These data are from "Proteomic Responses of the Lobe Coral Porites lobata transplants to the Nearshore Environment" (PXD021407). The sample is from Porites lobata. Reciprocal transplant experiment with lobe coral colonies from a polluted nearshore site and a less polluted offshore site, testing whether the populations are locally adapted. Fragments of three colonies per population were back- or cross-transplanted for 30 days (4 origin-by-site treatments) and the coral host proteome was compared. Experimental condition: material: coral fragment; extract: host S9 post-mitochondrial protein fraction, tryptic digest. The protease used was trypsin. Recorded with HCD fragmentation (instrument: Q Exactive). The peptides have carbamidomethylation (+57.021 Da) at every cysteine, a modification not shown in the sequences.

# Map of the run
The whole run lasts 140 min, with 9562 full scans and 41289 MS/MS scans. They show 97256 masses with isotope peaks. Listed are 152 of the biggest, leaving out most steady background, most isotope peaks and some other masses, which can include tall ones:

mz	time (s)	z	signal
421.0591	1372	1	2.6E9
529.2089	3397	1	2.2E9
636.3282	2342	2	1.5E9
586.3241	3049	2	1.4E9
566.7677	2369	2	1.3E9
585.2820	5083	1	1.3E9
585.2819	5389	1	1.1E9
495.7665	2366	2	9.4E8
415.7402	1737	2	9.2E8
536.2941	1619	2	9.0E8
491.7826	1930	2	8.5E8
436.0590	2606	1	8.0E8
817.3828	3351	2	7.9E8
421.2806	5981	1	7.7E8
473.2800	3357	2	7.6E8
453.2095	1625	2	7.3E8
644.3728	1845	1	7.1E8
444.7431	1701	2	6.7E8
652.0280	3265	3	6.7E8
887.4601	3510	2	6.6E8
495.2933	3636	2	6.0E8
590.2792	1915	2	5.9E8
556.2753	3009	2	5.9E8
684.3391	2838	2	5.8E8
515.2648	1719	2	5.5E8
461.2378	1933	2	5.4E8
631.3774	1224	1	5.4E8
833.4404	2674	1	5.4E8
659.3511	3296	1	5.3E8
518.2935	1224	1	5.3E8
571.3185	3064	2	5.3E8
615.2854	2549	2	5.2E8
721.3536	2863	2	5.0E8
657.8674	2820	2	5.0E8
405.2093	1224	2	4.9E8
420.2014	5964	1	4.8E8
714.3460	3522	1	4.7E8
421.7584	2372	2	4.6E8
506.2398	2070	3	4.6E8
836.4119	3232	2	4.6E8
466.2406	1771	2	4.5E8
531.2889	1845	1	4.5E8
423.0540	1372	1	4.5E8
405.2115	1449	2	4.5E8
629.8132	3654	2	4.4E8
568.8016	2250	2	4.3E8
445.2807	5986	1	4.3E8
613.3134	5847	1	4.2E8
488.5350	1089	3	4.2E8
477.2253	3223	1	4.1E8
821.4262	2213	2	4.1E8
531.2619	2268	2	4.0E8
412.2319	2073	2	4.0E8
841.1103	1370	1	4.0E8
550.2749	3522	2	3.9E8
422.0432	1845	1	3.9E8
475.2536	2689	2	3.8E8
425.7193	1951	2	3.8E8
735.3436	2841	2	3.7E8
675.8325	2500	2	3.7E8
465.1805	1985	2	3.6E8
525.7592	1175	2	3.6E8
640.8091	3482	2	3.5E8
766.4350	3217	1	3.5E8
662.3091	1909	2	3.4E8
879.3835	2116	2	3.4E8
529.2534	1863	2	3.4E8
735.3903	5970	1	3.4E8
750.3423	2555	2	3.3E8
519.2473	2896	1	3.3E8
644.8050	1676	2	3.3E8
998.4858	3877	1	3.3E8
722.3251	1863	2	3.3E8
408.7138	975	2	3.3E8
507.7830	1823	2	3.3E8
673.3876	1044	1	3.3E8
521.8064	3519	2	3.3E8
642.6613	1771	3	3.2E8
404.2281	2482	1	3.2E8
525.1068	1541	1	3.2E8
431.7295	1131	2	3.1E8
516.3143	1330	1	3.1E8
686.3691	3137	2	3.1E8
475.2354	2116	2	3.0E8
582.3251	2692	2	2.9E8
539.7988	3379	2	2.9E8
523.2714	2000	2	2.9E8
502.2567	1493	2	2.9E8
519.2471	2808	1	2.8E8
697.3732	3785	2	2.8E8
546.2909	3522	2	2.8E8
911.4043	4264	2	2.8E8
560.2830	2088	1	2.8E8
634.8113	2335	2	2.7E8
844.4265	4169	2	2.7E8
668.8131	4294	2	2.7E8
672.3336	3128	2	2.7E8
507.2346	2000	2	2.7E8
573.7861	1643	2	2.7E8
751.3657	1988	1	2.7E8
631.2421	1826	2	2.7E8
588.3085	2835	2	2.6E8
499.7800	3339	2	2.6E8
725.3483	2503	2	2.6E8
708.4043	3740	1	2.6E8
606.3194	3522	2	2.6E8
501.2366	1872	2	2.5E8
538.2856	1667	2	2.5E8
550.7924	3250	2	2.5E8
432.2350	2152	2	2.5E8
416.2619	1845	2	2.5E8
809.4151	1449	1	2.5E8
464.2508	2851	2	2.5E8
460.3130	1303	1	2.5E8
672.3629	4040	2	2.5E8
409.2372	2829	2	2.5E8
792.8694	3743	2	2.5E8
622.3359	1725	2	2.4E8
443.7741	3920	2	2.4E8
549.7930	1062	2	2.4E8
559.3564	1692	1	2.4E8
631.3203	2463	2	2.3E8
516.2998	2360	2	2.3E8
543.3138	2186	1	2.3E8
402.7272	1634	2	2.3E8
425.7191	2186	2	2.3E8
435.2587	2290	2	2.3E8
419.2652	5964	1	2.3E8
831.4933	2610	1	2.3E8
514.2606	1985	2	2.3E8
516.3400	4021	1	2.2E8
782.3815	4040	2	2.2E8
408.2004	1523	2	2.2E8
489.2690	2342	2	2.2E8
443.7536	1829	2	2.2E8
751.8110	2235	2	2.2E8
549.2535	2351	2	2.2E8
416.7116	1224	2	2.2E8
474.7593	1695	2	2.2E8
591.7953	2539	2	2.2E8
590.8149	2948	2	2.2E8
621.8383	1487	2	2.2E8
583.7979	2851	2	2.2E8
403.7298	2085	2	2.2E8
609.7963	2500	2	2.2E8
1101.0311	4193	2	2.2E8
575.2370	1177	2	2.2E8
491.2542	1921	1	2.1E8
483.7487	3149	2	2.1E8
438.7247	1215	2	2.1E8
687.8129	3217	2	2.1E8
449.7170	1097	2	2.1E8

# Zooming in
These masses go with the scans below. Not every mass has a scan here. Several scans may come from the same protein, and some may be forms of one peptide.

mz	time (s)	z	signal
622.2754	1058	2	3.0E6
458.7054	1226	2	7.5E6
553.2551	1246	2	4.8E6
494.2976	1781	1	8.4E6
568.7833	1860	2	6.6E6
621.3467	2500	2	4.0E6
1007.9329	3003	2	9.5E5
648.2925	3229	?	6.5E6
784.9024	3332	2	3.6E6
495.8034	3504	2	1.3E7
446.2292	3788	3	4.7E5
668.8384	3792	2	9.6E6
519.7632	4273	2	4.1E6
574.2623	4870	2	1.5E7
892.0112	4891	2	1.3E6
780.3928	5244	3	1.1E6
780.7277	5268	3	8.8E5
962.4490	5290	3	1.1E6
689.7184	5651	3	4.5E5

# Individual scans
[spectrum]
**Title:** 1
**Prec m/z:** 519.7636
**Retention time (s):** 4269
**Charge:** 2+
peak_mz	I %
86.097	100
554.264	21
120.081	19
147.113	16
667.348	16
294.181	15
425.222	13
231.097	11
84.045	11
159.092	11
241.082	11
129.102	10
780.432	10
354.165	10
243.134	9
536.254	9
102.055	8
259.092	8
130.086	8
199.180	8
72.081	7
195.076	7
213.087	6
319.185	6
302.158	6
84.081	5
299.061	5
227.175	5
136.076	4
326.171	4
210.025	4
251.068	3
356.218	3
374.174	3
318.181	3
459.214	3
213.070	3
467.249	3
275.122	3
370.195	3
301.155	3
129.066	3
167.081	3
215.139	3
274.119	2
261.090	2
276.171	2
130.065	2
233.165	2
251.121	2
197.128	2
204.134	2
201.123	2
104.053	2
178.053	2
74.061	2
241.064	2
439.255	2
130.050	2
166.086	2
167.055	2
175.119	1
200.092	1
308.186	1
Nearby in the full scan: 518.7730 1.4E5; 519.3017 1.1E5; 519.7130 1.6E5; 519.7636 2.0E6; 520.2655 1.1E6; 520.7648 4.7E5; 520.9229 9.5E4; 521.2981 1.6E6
Likeliest peptide: EELLEMFK
How sure: 0.99
From: threonine--tRNA ligase (PLOB_00036214, A0ABN8P617)
Marked peaks: y1 = 147.113, y2 = 294.181, y3 = 425.222, y4 = 554.264, y5 = 667.348, y6 = 780.432, b2 = 259.092, y1-H2O = 129.102, y1-NH3 = 130.086, y2-H2O = 276.171, y4-H2O = 536.254, b2-H2O = 241.082, b3-H2O = 354.165, b4-H2O = 467.249, a1 = 102.055, a2 = 231.097, int. LL-CO = 199.180, int. EL-CO = 215.139, int. LL = 227.175, int. EL = 243.134, int. EM = 261.090, int. ELL = 356.218, int. LEM = 374.174, imm(E-H2O) = 84.045, imm(K-NH3) = 84.081, imm(L/I) = 86.097, imm(M) = 104.053, imm(F) = 120.081

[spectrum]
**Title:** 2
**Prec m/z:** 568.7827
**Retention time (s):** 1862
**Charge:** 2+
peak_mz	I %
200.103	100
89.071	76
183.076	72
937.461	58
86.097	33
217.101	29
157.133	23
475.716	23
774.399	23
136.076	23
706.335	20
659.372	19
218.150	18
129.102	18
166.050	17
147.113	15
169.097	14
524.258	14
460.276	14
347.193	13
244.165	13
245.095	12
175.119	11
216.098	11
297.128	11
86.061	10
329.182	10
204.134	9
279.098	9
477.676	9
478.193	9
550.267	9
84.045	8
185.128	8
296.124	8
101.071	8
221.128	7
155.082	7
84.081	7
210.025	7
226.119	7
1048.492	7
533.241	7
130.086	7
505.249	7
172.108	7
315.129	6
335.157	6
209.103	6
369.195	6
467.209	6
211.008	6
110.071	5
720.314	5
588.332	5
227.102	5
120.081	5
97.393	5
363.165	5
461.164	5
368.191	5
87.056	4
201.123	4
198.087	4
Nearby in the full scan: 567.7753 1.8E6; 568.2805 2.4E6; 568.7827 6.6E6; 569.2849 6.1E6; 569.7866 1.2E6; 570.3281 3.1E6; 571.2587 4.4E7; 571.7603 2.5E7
Likeliest peptide: AQYDAQIEAK
How sure: 0.99
From: threonine--tRNA ligase (PLOB_00036214, A0ABN8P617)
Marked peaks: y1 = 147.113, y2 = 218.150, y3 = 347.193, y4 = 460.276, y5 = 588.332, y6 = 659.372, y7 = 774.399, y8 = 937.461, b2 = 200.103, b3 = 363.165, b4 = 478.193, y1-H2O = 129.102, y1-NH3 = 130.086, y2-NH3 = 201.123, y3-H2O = 329.182, y9-NH3 = 1048.492, y9-H2O++ = 524.258, b2-NH3 = 183.076, b4-NH3 = 461.164, a2 = 172.108, int. YD = 279.098, int. DAQ = 315.129, imm(E-H2O) = 84.045, imm(K-NH3) = 84.081, imm(L/I) = 86.097, imm(Q) = 101.071, imm(Y) = 136.076

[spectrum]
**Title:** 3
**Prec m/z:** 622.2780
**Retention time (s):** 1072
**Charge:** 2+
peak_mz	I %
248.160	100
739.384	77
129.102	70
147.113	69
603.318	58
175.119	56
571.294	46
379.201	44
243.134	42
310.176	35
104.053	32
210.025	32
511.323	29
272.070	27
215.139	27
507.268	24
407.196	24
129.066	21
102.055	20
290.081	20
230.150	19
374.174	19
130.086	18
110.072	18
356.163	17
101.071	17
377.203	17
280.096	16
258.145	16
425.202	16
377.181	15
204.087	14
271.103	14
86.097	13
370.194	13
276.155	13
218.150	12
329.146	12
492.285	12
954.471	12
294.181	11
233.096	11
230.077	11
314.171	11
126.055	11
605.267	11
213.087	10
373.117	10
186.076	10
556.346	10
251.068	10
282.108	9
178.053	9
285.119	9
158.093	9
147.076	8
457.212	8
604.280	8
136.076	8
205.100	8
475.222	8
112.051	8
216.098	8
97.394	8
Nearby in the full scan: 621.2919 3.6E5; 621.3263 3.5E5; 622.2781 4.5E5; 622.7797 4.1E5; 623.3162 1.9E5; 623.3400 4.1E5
Likeliest peptide: ECTNPAPANGGR
How sure: 0.90
From: Coadhesin (PLOB_00000657, A0ABN8N6K1)
Marked peaks: y1 = 175.119, y6 = 571.294, y8 = 739.384, y8++ = 370.194, y10 = 954.471, b2 = 290.081, y1-NH3 = 158.093, y5-NH3 = 457.212, b2-H2O = 272.070, b3-H2O = 373.117, a1 = 102.055

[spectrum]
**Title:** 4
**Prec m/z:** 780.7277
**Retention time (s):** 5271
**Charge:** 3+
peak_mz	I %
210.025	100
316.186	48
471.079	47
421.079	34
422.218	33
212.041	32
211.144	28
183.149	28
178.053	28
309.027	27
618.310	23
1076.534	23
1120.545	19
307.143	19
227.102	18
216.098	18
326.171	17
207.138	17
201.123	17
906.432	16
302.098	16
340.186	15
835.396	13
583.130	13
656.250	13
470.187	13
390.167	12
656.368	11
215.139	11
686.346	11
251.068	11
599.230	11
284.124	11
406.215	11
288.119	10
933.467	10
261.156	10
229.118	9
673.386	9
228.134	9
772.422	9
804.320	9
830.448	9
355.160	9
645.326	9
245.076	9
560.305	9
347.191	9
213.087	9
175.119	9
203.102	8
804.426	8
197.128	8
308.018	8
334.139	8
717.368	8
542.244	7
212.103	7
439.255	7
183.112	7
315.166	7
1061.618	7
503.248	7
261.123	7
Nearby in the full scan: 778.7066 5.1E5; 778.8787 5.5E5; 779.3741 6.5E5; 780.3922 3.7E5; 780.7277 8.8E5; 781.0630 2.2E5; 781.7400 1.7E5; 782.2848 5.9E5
Likeliest peptide: TTPYEIAASISQGLADNTVVCK via the M+2 peak
How sure: 0.90
From: threonine--tRNA ligase (PLOB_00036214, A0ABN8P617)
Marked peaks: y2 = 307.143, y3 = 406.215, y7 = 835.396, y8 = 906.432, y10 = 1076.534, b2 = 203.102

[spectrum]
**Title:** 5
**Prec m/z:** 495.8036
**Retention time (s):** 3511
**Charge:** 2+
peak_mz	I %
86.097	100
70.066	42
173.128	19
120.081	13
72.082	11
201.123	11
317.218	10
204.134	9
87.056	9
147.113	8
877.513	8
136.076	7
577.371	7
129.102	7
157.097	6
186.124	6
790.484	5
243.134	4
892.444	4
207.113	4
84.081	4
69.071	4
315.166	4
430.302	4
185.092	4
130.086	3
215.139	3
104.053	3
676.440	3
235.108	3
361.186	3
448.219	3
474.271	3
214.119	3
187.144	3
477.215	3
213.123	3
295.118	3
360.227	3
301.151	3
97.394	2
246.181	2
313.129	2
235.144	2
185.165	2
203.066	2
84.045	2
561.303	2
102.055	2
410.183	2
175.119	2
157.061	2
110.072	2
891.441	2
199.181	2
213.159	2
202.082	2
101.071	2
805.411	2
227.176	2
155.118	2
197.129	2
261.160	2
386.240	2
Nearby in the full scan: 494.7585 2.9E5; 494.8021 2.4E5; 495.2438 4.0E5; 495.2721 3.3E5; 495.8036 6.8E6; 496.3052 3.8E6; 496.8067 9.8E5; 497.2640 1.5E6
Likeliest peptide: ISNVFIIGK
How sure: 0.99
From: RNA-binding S4 domain-containing protein (PLOB_00000358, A0ABN8MQ21)
Marked peaks: y1 = 147.113, y2 = 204.134, y3 = 317.218, y4 = 430.302, y5 = 577.371, y6 = 676.440, y7 = 790.484, y8 = 877.513, b2 = 201.123, b3 = 315.166, b5 = 561.303, y1-H2O = 129.102, y1-NH3 = 130.086, y2-H2O = 186.124, a2 = 173.128, int. II-CO = 199.181, int. SN = 202.082, int. NV = 214.119, int. II = 227.176, int. FI = 261.160, int. SNV = 301.151, int. VFI = 360.227, int. NVF = 361.186, int. SNVF = 448.219, int. NVFI = 474.271, imm(V) = 72.082, imm(K-NH3) = 84.081, imm(L/I) = 86.097, imm(N) = 87.056, imm(F) = 120.081

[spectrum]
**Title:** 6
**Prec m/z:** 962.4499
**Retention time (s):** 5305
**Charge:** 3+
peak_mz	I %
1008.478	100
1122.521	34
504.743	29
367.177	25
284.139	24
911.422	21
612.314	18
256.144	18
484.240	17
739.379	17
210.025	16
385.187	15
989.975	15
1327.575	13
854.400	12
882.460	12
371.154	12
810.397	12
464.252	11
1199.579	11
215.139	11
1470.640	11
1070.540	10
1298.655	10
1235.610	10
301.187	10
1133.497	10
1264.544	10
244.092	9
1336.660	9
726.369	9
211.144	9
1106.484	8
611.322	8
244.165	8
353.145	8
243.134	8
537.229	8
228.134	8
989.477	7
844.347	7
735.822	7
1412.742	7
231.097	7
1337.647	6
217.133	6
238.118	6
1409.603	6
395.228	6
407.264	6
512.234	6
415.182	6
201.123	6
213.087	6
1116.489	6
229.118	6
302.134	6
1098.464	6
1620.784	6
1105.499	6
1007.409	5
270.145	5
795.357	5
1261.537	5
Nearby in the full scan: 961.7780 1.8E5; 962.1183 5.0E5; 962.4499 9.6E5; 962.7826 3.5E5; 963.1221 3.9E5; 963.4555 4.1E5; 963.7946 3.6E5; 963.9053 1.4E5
Likeliest peptide: ELENSLNEFGMPWTLNPGDGAFYGPK via the M+2 peak
How sure: 0.98
From: threonine--tRNA ligase (PLOB_00036214, A0ABN8P617)
Marked peaks: y2 = 244.165, y3 = 301.187, y4 = 464.252, y5 = 611.322, y7 = 739.379, y8 = 854.400, y9 = 911.422, y10 = 1008.478, y10++ = 504.743, y11 = 1122.521, y12 = 1235.610, y13 = 1336.660, y15++ = 810.397, y22++ = 1199.579, b2 = 243.134, b10 = 1133.497, b11 = 1264.544, y11-NH3 = 1105.499, b10-NH3 = 1116.489, a2 = 215.139, int. SL = 201.123, int. LN = 228.134, int. EN = 244.092, int. PW-CO = 256.144, int. PW = 284.139, int. PWT-H2O = 367.177, int. PWT = 385.187, int. MPW = 415.182, int. PWTLN = 612.314

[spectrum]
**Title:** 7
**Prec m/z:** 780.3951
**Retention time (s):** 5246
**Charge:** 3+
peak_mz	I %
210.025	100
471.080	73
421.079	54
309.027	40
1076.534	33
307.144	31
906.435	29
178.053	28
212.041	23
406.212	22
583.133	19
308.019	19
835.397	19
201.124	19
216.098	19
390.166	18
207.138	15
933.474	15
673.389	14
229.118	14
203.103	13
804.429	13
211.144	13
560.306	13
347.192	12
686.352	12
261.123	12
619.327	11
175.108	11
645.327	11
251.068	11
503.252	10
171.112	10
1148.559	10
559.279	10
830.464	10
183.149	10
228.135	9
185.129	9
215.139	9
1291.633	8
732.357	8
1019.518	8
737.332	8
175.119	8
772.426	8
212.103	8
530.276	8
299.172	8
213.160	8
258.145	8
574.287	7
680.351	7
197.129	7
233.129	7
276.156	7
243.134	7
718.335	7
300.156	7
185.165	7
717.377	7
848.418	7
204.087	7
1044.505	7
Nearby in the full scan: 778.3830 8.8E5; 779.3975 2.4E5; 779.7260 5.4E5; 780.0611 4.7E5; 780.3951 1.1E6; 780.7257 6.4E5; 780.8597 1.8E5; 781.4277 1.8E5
Likeliest peptide: TTPYEIAASISQGLADNTVVCK via the M+1 peak
How sure: 0.90
From: threonine--tRNA ligase (PLOB_00036214, A0ABN8P617)
Marked peaks: y2 = 307.144, y3 = 406.212, y7 = 835.397, y8 = 906.435, y9 = 1019.518, y10 = 1076.534, y12 = 1291.633, b2 = 203.103, b3 = 300.156, a2 = 175.108

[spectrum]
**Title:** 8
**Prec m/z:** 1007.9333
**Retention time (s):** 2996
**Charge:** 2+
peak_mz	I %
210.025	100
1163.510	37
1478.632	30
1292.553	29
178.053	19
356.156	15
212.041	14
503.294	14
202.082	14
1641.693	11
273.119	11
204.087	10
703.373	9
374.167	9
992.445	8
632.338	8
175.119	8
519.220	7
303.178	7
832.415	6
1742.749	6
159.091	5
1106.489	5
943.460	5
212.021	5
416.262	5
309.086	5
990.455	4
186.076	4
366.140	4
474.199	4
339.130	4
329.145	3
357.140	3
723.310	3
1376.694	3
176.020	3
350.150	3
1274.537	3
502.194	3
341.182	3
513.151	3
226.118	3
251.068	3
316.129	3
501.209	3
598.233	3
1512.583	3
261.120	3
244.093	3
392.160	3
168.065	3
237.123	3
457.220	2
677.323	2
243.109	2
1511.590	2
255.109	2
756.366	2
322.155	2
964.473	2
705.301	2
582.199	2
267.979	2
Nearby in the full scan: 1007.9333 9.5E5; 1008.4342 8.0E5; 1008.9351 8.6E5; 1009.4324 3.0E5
Likeliest peptide: NSATYWEGNCEAESLQR
How sure: 0.99
From: threonine--tRNA ligase (PLOB_00036214, A0ABN8P617)
Marked peaks: y1 = 175.119, y2 = 303.178, y3 = 416.262, y4 = 503.294, y5 = 632.338, y6 = 703.373, y7 = 832.415, y8 = 992.445, y9 = 1106.489, y10 = 1163.510, y11 = 1292.553, y12 = 1478.632, y13 = 1641.693, y14 = 1742.749, b2 = 202.082, b3 = 273.119, b4 = 374.167, b6 = 723.310, b13 = 1512.583, y11-H2O = 1274.537, b3-H2O = 255.109, b4-H2O = 356.156, b4-NH3 = 357.140, b5-H2O = 519.220, b6-H2O = 705.301, int. WE = 316.129, int. YW-CO = 322.155, int. YW = 350.150, imm(W) = 159.091

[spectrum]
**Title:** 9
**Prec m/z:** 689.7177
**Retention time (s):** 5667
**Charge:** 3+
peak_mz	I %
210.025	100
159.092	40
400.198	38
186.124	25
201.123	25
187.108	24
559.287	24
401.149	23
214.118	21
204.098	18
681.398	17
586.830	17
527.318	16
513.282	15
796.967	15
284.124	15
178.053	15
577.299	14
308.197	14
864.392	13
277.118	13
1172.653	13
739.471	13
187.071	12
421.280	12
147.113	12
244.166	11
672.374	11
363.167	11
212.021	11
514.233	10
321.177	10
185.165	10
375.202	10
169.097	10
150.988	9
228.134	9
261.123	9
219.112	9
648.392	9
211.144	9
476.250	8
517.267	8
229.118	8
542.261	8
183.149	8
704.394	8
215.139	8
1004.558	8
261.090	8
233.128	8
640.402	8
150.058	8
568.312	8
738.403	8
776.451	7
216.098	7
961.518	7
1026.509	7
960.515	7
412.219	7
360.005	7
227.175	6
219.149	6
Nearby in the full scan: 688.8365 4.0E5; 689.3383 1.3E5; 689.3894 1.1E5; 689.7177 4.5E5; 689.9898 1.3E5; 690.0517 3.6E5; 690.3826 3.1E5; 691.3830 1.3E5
Likeliest peptide: WPFWLSPTQ[+0.9840]AIVIPVSPK
How sure: 0.40
Close rivals: WPFWLSPTQAIVIPVSPK via the M+1 peak 0.15
From: threonine--tRNA ligase (PLOB_00036214, A0ABN8P617), if the peptide is right
Marked peaks, assuming the first: y1 = 147.113, y2 = 244.166, y5 = 527.318, y6 = 640.402, y7 = 739.471, imm(W) = 159.092

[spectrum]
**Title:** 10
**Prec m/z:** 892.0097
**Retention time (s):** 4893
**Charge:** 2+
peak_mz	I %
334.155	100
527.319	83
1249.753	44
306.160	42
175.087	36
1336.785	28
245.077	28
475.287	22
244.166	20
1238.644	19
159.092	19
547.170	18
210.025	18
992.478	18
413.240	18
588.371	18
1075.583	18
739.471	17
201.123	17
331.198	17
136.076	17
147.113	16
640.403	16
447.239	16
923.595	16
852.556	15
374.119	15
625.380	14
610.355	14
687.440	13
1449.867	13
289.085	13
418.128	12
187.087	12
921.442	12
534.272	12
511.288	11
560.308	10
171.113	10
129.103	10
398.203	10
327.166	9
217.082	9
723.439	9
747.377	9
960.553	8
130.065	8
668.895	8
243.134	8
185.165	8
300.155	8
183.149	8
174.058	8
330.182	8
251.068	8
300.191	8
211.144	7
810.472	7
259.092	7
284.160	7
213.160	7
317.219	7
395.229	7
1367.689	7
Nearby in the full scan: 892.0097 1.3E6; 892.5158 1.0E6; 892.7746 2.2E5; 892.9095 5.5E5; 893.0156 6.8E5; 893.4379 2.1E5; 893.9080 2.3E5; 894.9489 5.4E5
Likeliest peptide: FWLSPTQAIVIPVSPK
How sure: 0.99
From: threonine--tRNA ligase (PLOB_00036214, A0ABN8P617)
Marked peaks: y1 = 147.113, y2 = 244.166, y3 = 331.198, y5 = 527.319, y6 = 640.403, y7 = 739.471, y8 = 852.556, y9 = 923.595, y12 = 1249.753, y12++ = 625.380, y13 = 1336.785, y13++ = 668.895, y14 = 1449.867, b2 = 334.155, b3 = 447.239, b4 = 534.272, y1-H2O = 129.103, y4-NH3 = 413.240, a2 = 306.160, int. IP-CO = 183.149, int. IV-CO = 185.165, int. LS = 201.123, int. IP = 211.144, int. IV = 213.160, int. PVS = 284.160, int. PTQ = 327.166, int. PTQA = 398.203, int. PTQAI = 511.288, int. PTQAIV = 610.355, imm(W) = 159.092

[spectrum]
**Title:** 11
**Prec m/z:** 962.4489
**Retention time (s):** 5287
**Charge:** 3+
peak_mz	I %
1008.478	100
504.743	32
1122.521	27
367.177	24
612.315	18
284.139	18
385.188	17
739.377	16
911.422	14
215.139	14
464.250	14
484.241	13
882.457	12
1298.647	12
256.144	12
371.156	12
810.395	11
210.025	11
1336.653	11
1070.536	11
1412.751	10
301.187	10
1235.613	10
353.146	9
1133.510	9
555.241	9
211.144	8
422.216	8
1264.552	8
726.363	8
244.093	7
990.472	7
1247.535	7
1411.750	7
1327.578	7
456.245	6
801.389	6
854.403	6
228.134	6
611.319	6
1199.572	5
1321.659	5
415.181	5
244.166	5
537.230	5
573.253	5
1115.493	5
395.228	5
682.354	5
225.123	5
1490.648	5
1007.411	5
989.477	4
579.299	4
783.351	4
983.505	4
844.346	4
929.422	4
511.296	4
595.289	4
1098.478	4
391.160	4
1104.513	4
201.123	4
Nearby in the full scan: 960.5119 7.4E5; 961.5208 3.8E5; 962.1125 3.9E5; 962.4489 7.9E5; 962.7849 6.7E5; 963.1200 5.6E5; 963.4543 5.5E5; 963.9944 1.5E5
Likeliest peptide: ELENSLNEFGMPWTLNPGDGAFYGPK via the M+2 peak
How sure: 0.99
From: threonine--tRNA ligase (PLOB_00036214, A0ABN8P617)
Marked peaks: y2 = 244.166, y3 = 301.187, y4 = 464.250, y5 = 611.319, y6 = 682.354, y7 = 739.377, y8 = 854.403, y9 = 911.422, y10 = 1008.478, y10++ = 504.743, y11 = 1122.521, y12 = 1235.613, y13 = 1336.653, y15++ = 810.395, y22++ = 1199.572, b5 = 573.253, b8 = 929.422, b10 = 1133.510, b11 = 1264.552, y10-H2O = 990.472, y11-H2O = 1104.513, y15-H2O++ = 801.389, b2-H2O = 225.123, b5-H2O = 555.241, b7-NH3 = 783.351, b10-H2O = 1115.493, b11-NH3 = 1247.535, a2 = 215.139, int. SL = 201.123, int. LN = 228.134, int. EN = 244.093, int. PW-CO = 256.144, int. PW = 284.139, int. PWT-H2O = 367.177, int. PWT = 385.188, int. NEF = 391.160, int. MPW = 415.181, int. PWTLN = 612.315

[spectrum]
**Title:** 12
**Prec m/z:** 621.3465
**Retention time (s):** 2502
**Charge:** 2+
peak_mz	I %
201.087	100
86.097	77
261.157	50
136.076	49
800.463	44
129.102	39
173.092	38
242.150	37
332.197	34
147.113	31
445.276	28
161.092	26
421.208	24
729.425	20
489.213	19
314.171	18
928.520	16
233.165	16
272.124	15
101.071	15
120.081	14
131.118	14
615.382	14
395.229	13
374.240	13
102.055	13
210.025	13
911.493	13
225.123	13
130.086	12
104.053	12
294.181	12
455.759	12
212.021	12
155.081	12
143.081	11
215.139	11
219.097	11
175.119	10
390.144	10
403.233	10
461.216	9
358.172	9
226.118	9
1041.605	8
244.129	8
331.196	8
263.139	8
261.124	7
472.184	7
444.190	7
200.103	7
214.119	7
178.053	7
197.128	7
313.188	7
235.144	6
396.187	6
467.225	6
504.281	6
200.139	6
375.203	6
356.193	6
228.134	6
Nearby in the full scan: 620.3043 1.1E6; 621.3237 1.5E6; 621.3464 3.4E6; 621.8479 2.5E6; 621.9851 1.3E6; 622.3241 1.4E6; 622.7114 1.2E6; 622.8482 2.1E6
Likeliest peptide: AELQANGIAINK
How sure: 0.99
From: Uncharacterized protein (PLOB_00032052, A0ABN8P0V3)
Marked peaks: y1 = 147.113, y2 = 261.157, y3 = 374.240, y4 = 445.276, y6 = 615.382, y7 = 729.425, y8 = 800.463, y9 = 928.520, y10 = 1041.605, b2 = 201.087, b3 = 314.171, y1-H2O = 129.102, y1-NH3 = 130.086, y2-NH3 = 244.129, y9-NH3 = 911.493, a2 = 173.092, int. QA = 200.103, int. IN-CO = 200.139, int. IN = 228.134, int. LQ = 242.150, int. LQA = 313.188, int. ANGI = 356.193, imm(L/I) = 86.097, imm(Q) = 101.071, imm(E) = 102.055

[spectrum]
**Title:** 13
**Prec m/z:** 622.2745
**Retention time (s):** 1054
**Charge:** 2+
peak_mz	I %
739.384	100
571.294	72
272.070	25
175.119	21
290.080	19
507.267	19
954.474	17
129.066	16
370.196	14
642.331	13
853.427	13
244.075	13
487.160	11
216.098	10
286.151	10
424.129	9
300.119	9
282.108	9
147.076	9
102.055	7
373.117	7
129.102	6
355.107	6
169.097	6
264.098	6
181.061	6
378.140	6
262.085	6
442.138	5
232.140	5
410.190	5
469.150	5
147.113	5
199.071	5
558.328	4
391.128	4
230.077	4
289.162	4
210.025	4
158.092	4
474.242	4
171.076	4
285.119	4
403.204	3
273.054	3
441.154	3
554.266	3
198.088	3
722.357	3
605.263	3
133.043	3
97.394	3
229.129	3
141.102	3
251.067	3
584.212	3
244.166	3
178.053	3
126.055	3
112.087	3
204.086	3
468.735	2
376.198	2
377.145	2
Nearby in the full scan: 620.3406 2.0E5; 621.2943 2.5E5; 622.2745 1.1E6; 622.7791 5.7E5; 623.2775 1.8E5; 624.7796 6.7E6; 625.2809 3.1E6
Same precursor as scan 3 and at about the same time. Shared peaks include scan 3's b2, y1, y6, y8, y8++ and y10.
Likeliest peptide: ECTNPAPANGGR
How sure: 0.90
From: Coadhesin (PLOB_00000657, A0ABN8N6K1)
Marked peaks: y1 = 175.119, y2 = 232.140, y3 = 289.162, y4 = 403.204, y5 = 474.242, y6 = 571.294, y6++ = 286.151, y7 = 642.331, y8 = 739.384, y8++ = 370.196, y9 = 853.427, y10 = 954.474, b2 = 290.080, b3 = 391.128, y1-NH3 = 158.092, y6-NH3 = 554.266, y8-NH3 = 722.357, y10-H2O++ = 468.735, b2-H2O = 272.070, b3-H2O = 373.117, b4-H2O = 487.160, b5-H2O = 584.212, a1 = 102.055, a2 = 262.085, int. PA-CO = 141.102, int. PA = 169.097, int. TN-H2O = 198.088, int. TN = 216.098, imm(R-NH3) = 112.087, imm(C(cam)) = 133.043

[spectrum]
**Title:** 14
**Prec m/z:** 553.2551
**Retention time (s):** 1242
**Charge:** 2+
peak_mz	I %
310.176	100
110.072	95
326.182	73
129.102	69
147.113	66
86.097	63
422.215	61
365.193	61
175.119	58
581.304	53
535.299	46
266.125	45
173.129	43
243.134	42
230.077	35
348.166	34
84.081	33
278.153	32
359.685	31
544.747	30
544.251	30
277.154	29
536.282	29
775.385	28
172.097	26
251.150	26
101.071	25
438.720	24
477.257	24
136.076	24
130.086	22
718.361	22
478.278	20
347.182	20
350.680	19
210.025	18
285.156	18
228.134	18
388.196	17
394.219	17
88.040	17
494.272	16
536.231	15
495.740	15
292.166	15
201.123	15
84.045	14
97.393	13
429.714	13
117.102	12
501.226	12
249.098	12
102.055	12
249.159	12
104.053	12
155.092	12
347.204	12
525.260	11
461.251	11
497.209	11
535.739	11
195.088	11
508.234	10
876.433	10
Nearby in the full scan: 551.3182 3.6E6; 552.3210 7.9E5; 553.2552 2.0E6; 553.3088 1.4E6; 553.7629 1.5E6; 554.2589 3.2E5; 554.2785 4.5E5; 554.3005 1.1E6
Likeliest peptide: DNTGHSFATR
How sure: 0.99
From: RNA-binding S4 domain-containing protein (PLOB_00000358, A0ABN8MQ21)
Marked peaks: y1 = 175.119, y3 = 347.204, y4 = 494.272, y5 = 581.304, y6 = 718.361, y6++ = 359.685, y7 = 775.385, y7++ = 388.196, y8 = 876.433, y8++ = 438.720, y9++ = 495.740, b2 = 230.077, y6-H2O++ = 350.680, y8-H2O++ = 429.714, a1 = 88.040, precursor-H2O++ = 544.251, precursor-NH3++ = 544.747, imm(H) = 110.072

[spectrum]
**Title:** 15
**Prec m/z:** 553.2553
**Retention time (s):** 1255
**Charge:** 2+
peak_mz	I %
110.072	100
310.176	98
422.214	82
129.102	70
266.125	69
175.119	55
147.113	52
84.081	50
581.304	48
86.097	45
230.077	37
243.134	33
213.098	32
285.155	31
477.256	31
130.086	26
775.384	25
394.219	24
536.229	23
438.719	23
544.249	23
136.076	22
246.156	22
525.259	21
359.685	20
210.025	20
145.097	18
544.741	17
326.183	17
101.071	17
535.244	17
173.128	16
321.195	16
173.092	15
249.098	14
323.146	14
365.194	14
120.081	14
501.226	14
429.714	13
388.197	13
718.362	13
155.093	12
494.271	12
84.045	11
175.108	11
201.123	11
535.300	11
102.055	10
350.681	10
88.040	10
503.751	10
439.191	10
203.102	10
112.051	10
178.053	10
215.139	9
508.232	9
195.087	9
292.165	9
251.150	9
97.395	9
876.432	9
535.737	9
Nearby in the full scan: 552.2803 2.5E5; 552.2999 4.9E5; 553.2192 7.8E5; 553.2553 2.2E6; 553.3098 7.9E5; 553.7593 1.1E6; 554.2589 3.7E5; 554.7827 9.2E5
The same precursor as scan 14 and at about the same time. The peaks in common include scan 14's y4, y5, y6, y6++, y7, y7++, y8 and y8++.
Likeliest peptide: DNTGHSFATR
How sure: 0.99
From: RNA-binding S4 domain-containing protein (PLOB_00000358, A0ABN8MQ21)
Marked peaks: y1 = 175.119, y4 = 494.271, y5 = 581.304, y6 = 718.362, y6++ = 359.685, y7 = 775.384, y7++ = 388.197, y8 = 876.432, y8++ = 438.719, b2 = 230.077, y6-H2O++ = 350.681, y8-H2O++ = 429.714, a1 = 88.040, precursor-H2O++ = 544.249, precursor-NH3++ = 544.741, imm(H) = 110.072, imm(F) = 120.081

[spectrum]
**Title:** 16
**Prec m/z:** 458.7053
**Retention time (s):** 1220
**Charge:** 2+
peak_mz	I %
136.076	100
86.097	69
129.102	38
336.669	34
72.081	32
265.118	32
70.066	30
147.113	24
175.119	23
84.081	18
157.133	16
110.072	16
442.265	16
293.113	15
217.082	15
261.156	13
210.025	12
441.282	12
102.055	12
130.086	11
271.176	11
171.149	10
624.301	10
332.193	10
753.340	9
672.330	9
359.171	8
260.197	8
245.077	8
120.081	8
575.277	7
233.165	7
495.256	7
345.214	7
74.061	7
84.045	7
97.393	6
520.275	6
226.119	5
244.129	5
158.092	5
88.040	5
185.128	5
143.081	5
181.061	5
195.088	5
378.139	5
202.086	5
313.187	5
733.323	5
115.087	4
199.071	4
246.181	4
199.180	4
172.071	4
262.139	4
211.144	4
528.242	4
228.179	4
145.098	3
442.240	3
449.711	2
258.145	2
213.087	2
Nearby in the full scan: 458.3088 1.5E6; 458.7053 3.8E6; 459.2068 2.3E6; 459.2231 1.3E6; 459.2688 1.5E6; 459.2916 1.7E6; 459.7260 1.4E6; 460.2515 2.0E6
Likeliest peptide: YEEYANK
How sure: 0.98
From: threonine--tRNA ligase (PLOB_00036214, A0ABN8P617)
Marked peaks: y1 = 147.113, y2 = 261.156, y3 = 332.193, y4 = 495.256, y5 = 624.301, y6 = 753.340, b2 = 293.113, y1-H2O = 129.102, y1-NH3 = 130.086, y2-NH3 = 244.129, a2 = 265.118, imm(E-H2O) = 84.045, imm(K-NH3) = 84.081, imm(E) = 102.055, imm(Y) = 136.076

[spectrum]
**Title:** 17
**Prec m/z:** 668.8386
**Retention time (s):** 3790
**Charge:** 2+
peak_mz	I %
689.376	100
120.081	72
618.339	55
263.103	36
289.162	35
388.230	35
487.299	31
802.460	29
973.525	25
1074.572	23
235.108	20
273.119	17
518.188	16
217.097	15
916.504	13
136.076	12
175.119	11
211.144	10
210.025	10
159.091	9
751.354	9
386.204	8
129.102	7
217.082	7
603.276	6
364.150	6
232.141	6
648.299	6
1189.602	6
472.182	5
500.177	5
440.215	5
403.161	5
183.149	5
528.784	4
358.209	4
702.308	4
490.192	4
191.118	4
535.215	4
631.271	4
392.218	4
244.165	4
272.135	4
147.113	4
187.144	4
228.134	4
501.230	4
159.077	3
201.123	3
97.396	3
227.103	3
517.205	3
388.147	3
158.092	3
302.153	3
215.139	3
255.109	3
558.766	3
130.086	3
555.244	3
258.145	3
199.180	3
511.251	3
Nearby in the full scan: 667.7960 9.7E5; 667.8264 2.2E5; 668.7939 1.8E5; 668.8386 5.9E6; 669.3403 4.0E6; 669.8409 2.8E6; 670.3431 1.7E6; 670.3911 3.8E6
Likeliest peptide: FDTGNLAMVVGGR
How sure: 0.99
From: RNA-binding S4 domain-containing protein (PLOB_00000358, A0ABN8MQ21)
Marked peaks: y1 = 175.119, y2 = 232.141, y3 = 289.162, y4 = 388.230, y5 = 487.299, y6 = 618.339, y7 = 689.376, y8 = 802.460, y9 = 916.504, y10 = 973.525, y11 = 1074.572, y12 = 1189.602, b2 = 263.103, b3 = 364.150, b5 = 535.215, b6 = 648.299, y1-NH3 = 158.092, y3-NH3 = 272.135, y11-H2O++ = 528.784, b4-H2O = 403.161, b5-H2O = 517.205, b5-NH3 = 518.188, b6-NH3 = 631.271, b7-NH3 = 702.308, a2 = 235.108, int. TG = 159.077, int. DT = 217.082, int. NL = 228.134, int. TGN-H2O = 255.109, int. TGN = 273.119, int. AMV = 302.153, int. TGNL = 386.204, int. DTGN = 388.147, imm(F) = 120.081

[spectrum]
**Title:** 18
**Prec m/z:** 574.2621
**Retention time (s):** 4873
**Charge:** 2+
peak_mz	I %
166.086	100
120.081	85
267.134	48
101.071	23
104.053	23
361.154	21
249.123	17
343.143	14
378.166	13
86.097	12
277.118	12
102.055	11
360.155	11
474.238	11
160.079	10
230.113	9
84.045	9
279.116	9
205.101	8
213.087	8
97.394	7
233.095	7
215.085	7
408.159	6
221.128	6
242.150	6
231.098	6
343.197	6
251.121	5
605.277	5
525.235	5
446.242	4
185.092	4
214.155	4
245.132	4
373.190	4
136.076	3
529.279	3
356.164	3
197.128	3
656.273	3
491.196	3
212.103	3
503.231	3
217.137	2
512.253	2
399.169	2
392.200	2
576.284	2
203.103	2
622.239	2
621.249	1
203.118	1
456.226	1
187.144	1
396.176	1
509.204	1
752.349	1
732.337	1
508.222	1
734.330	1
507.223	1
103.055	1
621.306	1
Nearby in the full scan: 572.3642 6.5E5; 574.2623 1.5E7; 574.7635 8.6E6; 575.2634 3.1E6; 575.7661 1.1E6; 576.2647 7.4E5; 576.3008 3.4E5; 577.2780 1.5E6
Likeliest peptide: no reliable match

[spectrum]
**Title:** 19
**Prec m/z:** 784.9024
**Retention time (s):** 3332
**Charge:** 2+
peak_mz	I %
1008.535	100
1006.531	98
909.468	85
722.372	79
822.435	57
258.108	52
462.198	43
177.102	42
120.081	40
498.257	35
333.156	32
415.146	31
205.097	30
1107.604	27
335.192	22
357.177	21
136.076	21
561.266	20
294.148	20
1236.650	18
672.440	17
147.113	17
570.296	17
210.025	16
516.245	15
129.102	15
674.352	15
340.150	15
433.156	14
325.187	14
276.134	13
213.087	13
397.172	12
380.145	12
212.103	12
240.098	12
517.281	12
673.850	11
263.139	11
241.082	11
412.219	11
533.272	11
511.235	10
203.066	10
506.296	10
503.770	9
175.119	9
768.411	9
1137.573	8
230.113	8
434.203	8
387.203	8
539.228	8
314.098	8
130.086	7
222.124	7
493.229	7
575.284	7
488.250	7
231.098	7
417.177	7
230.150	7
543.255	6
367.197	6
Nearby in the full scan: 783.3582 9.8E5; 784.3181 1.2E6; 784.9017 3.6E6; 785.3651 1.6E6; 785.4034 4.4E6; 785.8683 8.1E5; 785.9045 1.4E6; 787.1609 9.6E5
Likeliest peptide: GFQEVVSPNIYSTK
How sure: 0.99
From: threonine--tRNA ligase (PLOB_00036214, A0ABN8P617)
Marked peaks: y1 = 147.113, y3 = 335.192, y4 = 498.257, y7 = 822.435, y8 = 909.468, y9 = 1008.535, y10 = 1107.604, y11 = 1236.650, b2 = 205.097, b3 = 333.156, b4 = 462.198, b5 = 561.266, y1-H2O = 129.102, y1-NH3 = 130.086, y2-H2O = 230.150, y12-H2O++ = 673.850, b5-H2O = 543.255, a2 = 177.102, a4 = 434.203, a5 = 533.272, int. PN = 212.103, int. QE-CO = 230.113, int. QE-H2O = 240.098, int. QE = 258.108, int. FQ = 276.134, int. PNI = 325.187, int. QEV = 357.177, int. SPNI = 412.219, int. PNIY = 488.250, int. PNIYS = 575.284, imm(F) = 120.081, imm(Y) = 136.076, y12-H2O++ 13C = 674.352

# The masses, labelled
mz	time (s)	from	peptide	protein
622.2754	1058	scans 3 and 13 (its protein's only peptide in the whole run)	ECTNPAPANGGR	Coadhesin (A0ABN8N6K1) (rests on one peptide)
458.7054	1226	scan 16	YEEYANK	threonine--tRNA ligase (A0ABN8P617)
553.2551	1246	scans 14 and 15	DNTGHSFATR	RNA-binding S4 domain-containing protein (A0ABN8MQ21)
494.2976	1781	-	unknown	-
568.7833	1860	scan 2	AQYDAQIEAK	threonine--tRNA ligase (A0ABN8P617)
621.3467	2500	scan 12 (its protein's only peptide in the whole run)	AELQANGIAINK	Uncharacterized protein (A0ABN8P0V3) (rests on one peptide)
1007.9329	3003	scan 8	NSATYWEGNCEAESLQR	threonine--tRNA ligase (A0ABN8P617)
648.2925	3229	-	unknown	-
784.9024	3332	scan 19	GFQEVVSPNIYSTK	threonine--tRNA ligase (A0ABN8P617)
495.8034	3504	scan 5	ISNVFIIGK	RNA-binding S4 domain-containing protein (A0ABN8MQ21)
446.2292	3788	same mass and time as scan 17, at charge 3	FDTGNLAMVVGGR	RNA-binding S4 domain-containing protein (A0ABN8MQ21)
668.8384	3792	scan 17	FDTGNLAMVVGGR	RNA-binding S4 domain-containing protein (A0ABN8MQ21)
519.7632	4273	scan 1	EELLEMFK	threonine--tRNA ligase (A0ABN8P617)
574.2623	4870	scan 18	unknown	-
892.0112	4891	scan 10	FWLSPTQAIVIPVSPK	threonine--tRNA ligase (A0ABN8P617)
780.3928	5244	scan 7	TTPYEIAASISQGLADNTVVCK via the M+1 peak	threonine--tRNA ligase (A0ABN8P617)
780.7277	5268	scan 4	TTPYEIAASISQGLADNTVVCK via the M+2 peak	threonine--tRNA ligase (A0ABN8P617)
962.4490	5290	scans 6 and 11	ELENSLNEFGMPWTLNPGDGAFYGPK via the M+2 peak	threonine--tRNA ligase (A0ABN8P617)
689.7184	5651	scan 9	WPFWLSPTQ[+0.9840]AIVIPVSPK (only a guess)	threonine--tRNA ligase (A0ABN8P617), if the peptide is right

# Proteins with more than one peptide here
- Scans 1, 2, 4, 6, 7, 8, 10, 11, 16 and 19: 8 peptides of threonine--tRNA ligase (PLOB_00036214, A0ABN8P617). These scans cover residues 82-91, 113-134, 237-244, 293-309, 381-394, 531-556 and 627-649 of its 736 residues. Scan 9 may belong here too.
- Scans 5, 14, 15 and 17: 3 peptides of RNA-binding S4 domain-containing protein (PLOB_00000358, A0ABN8MQ21). These scans cover residues 175-187 and 212-230 of its 894 residues.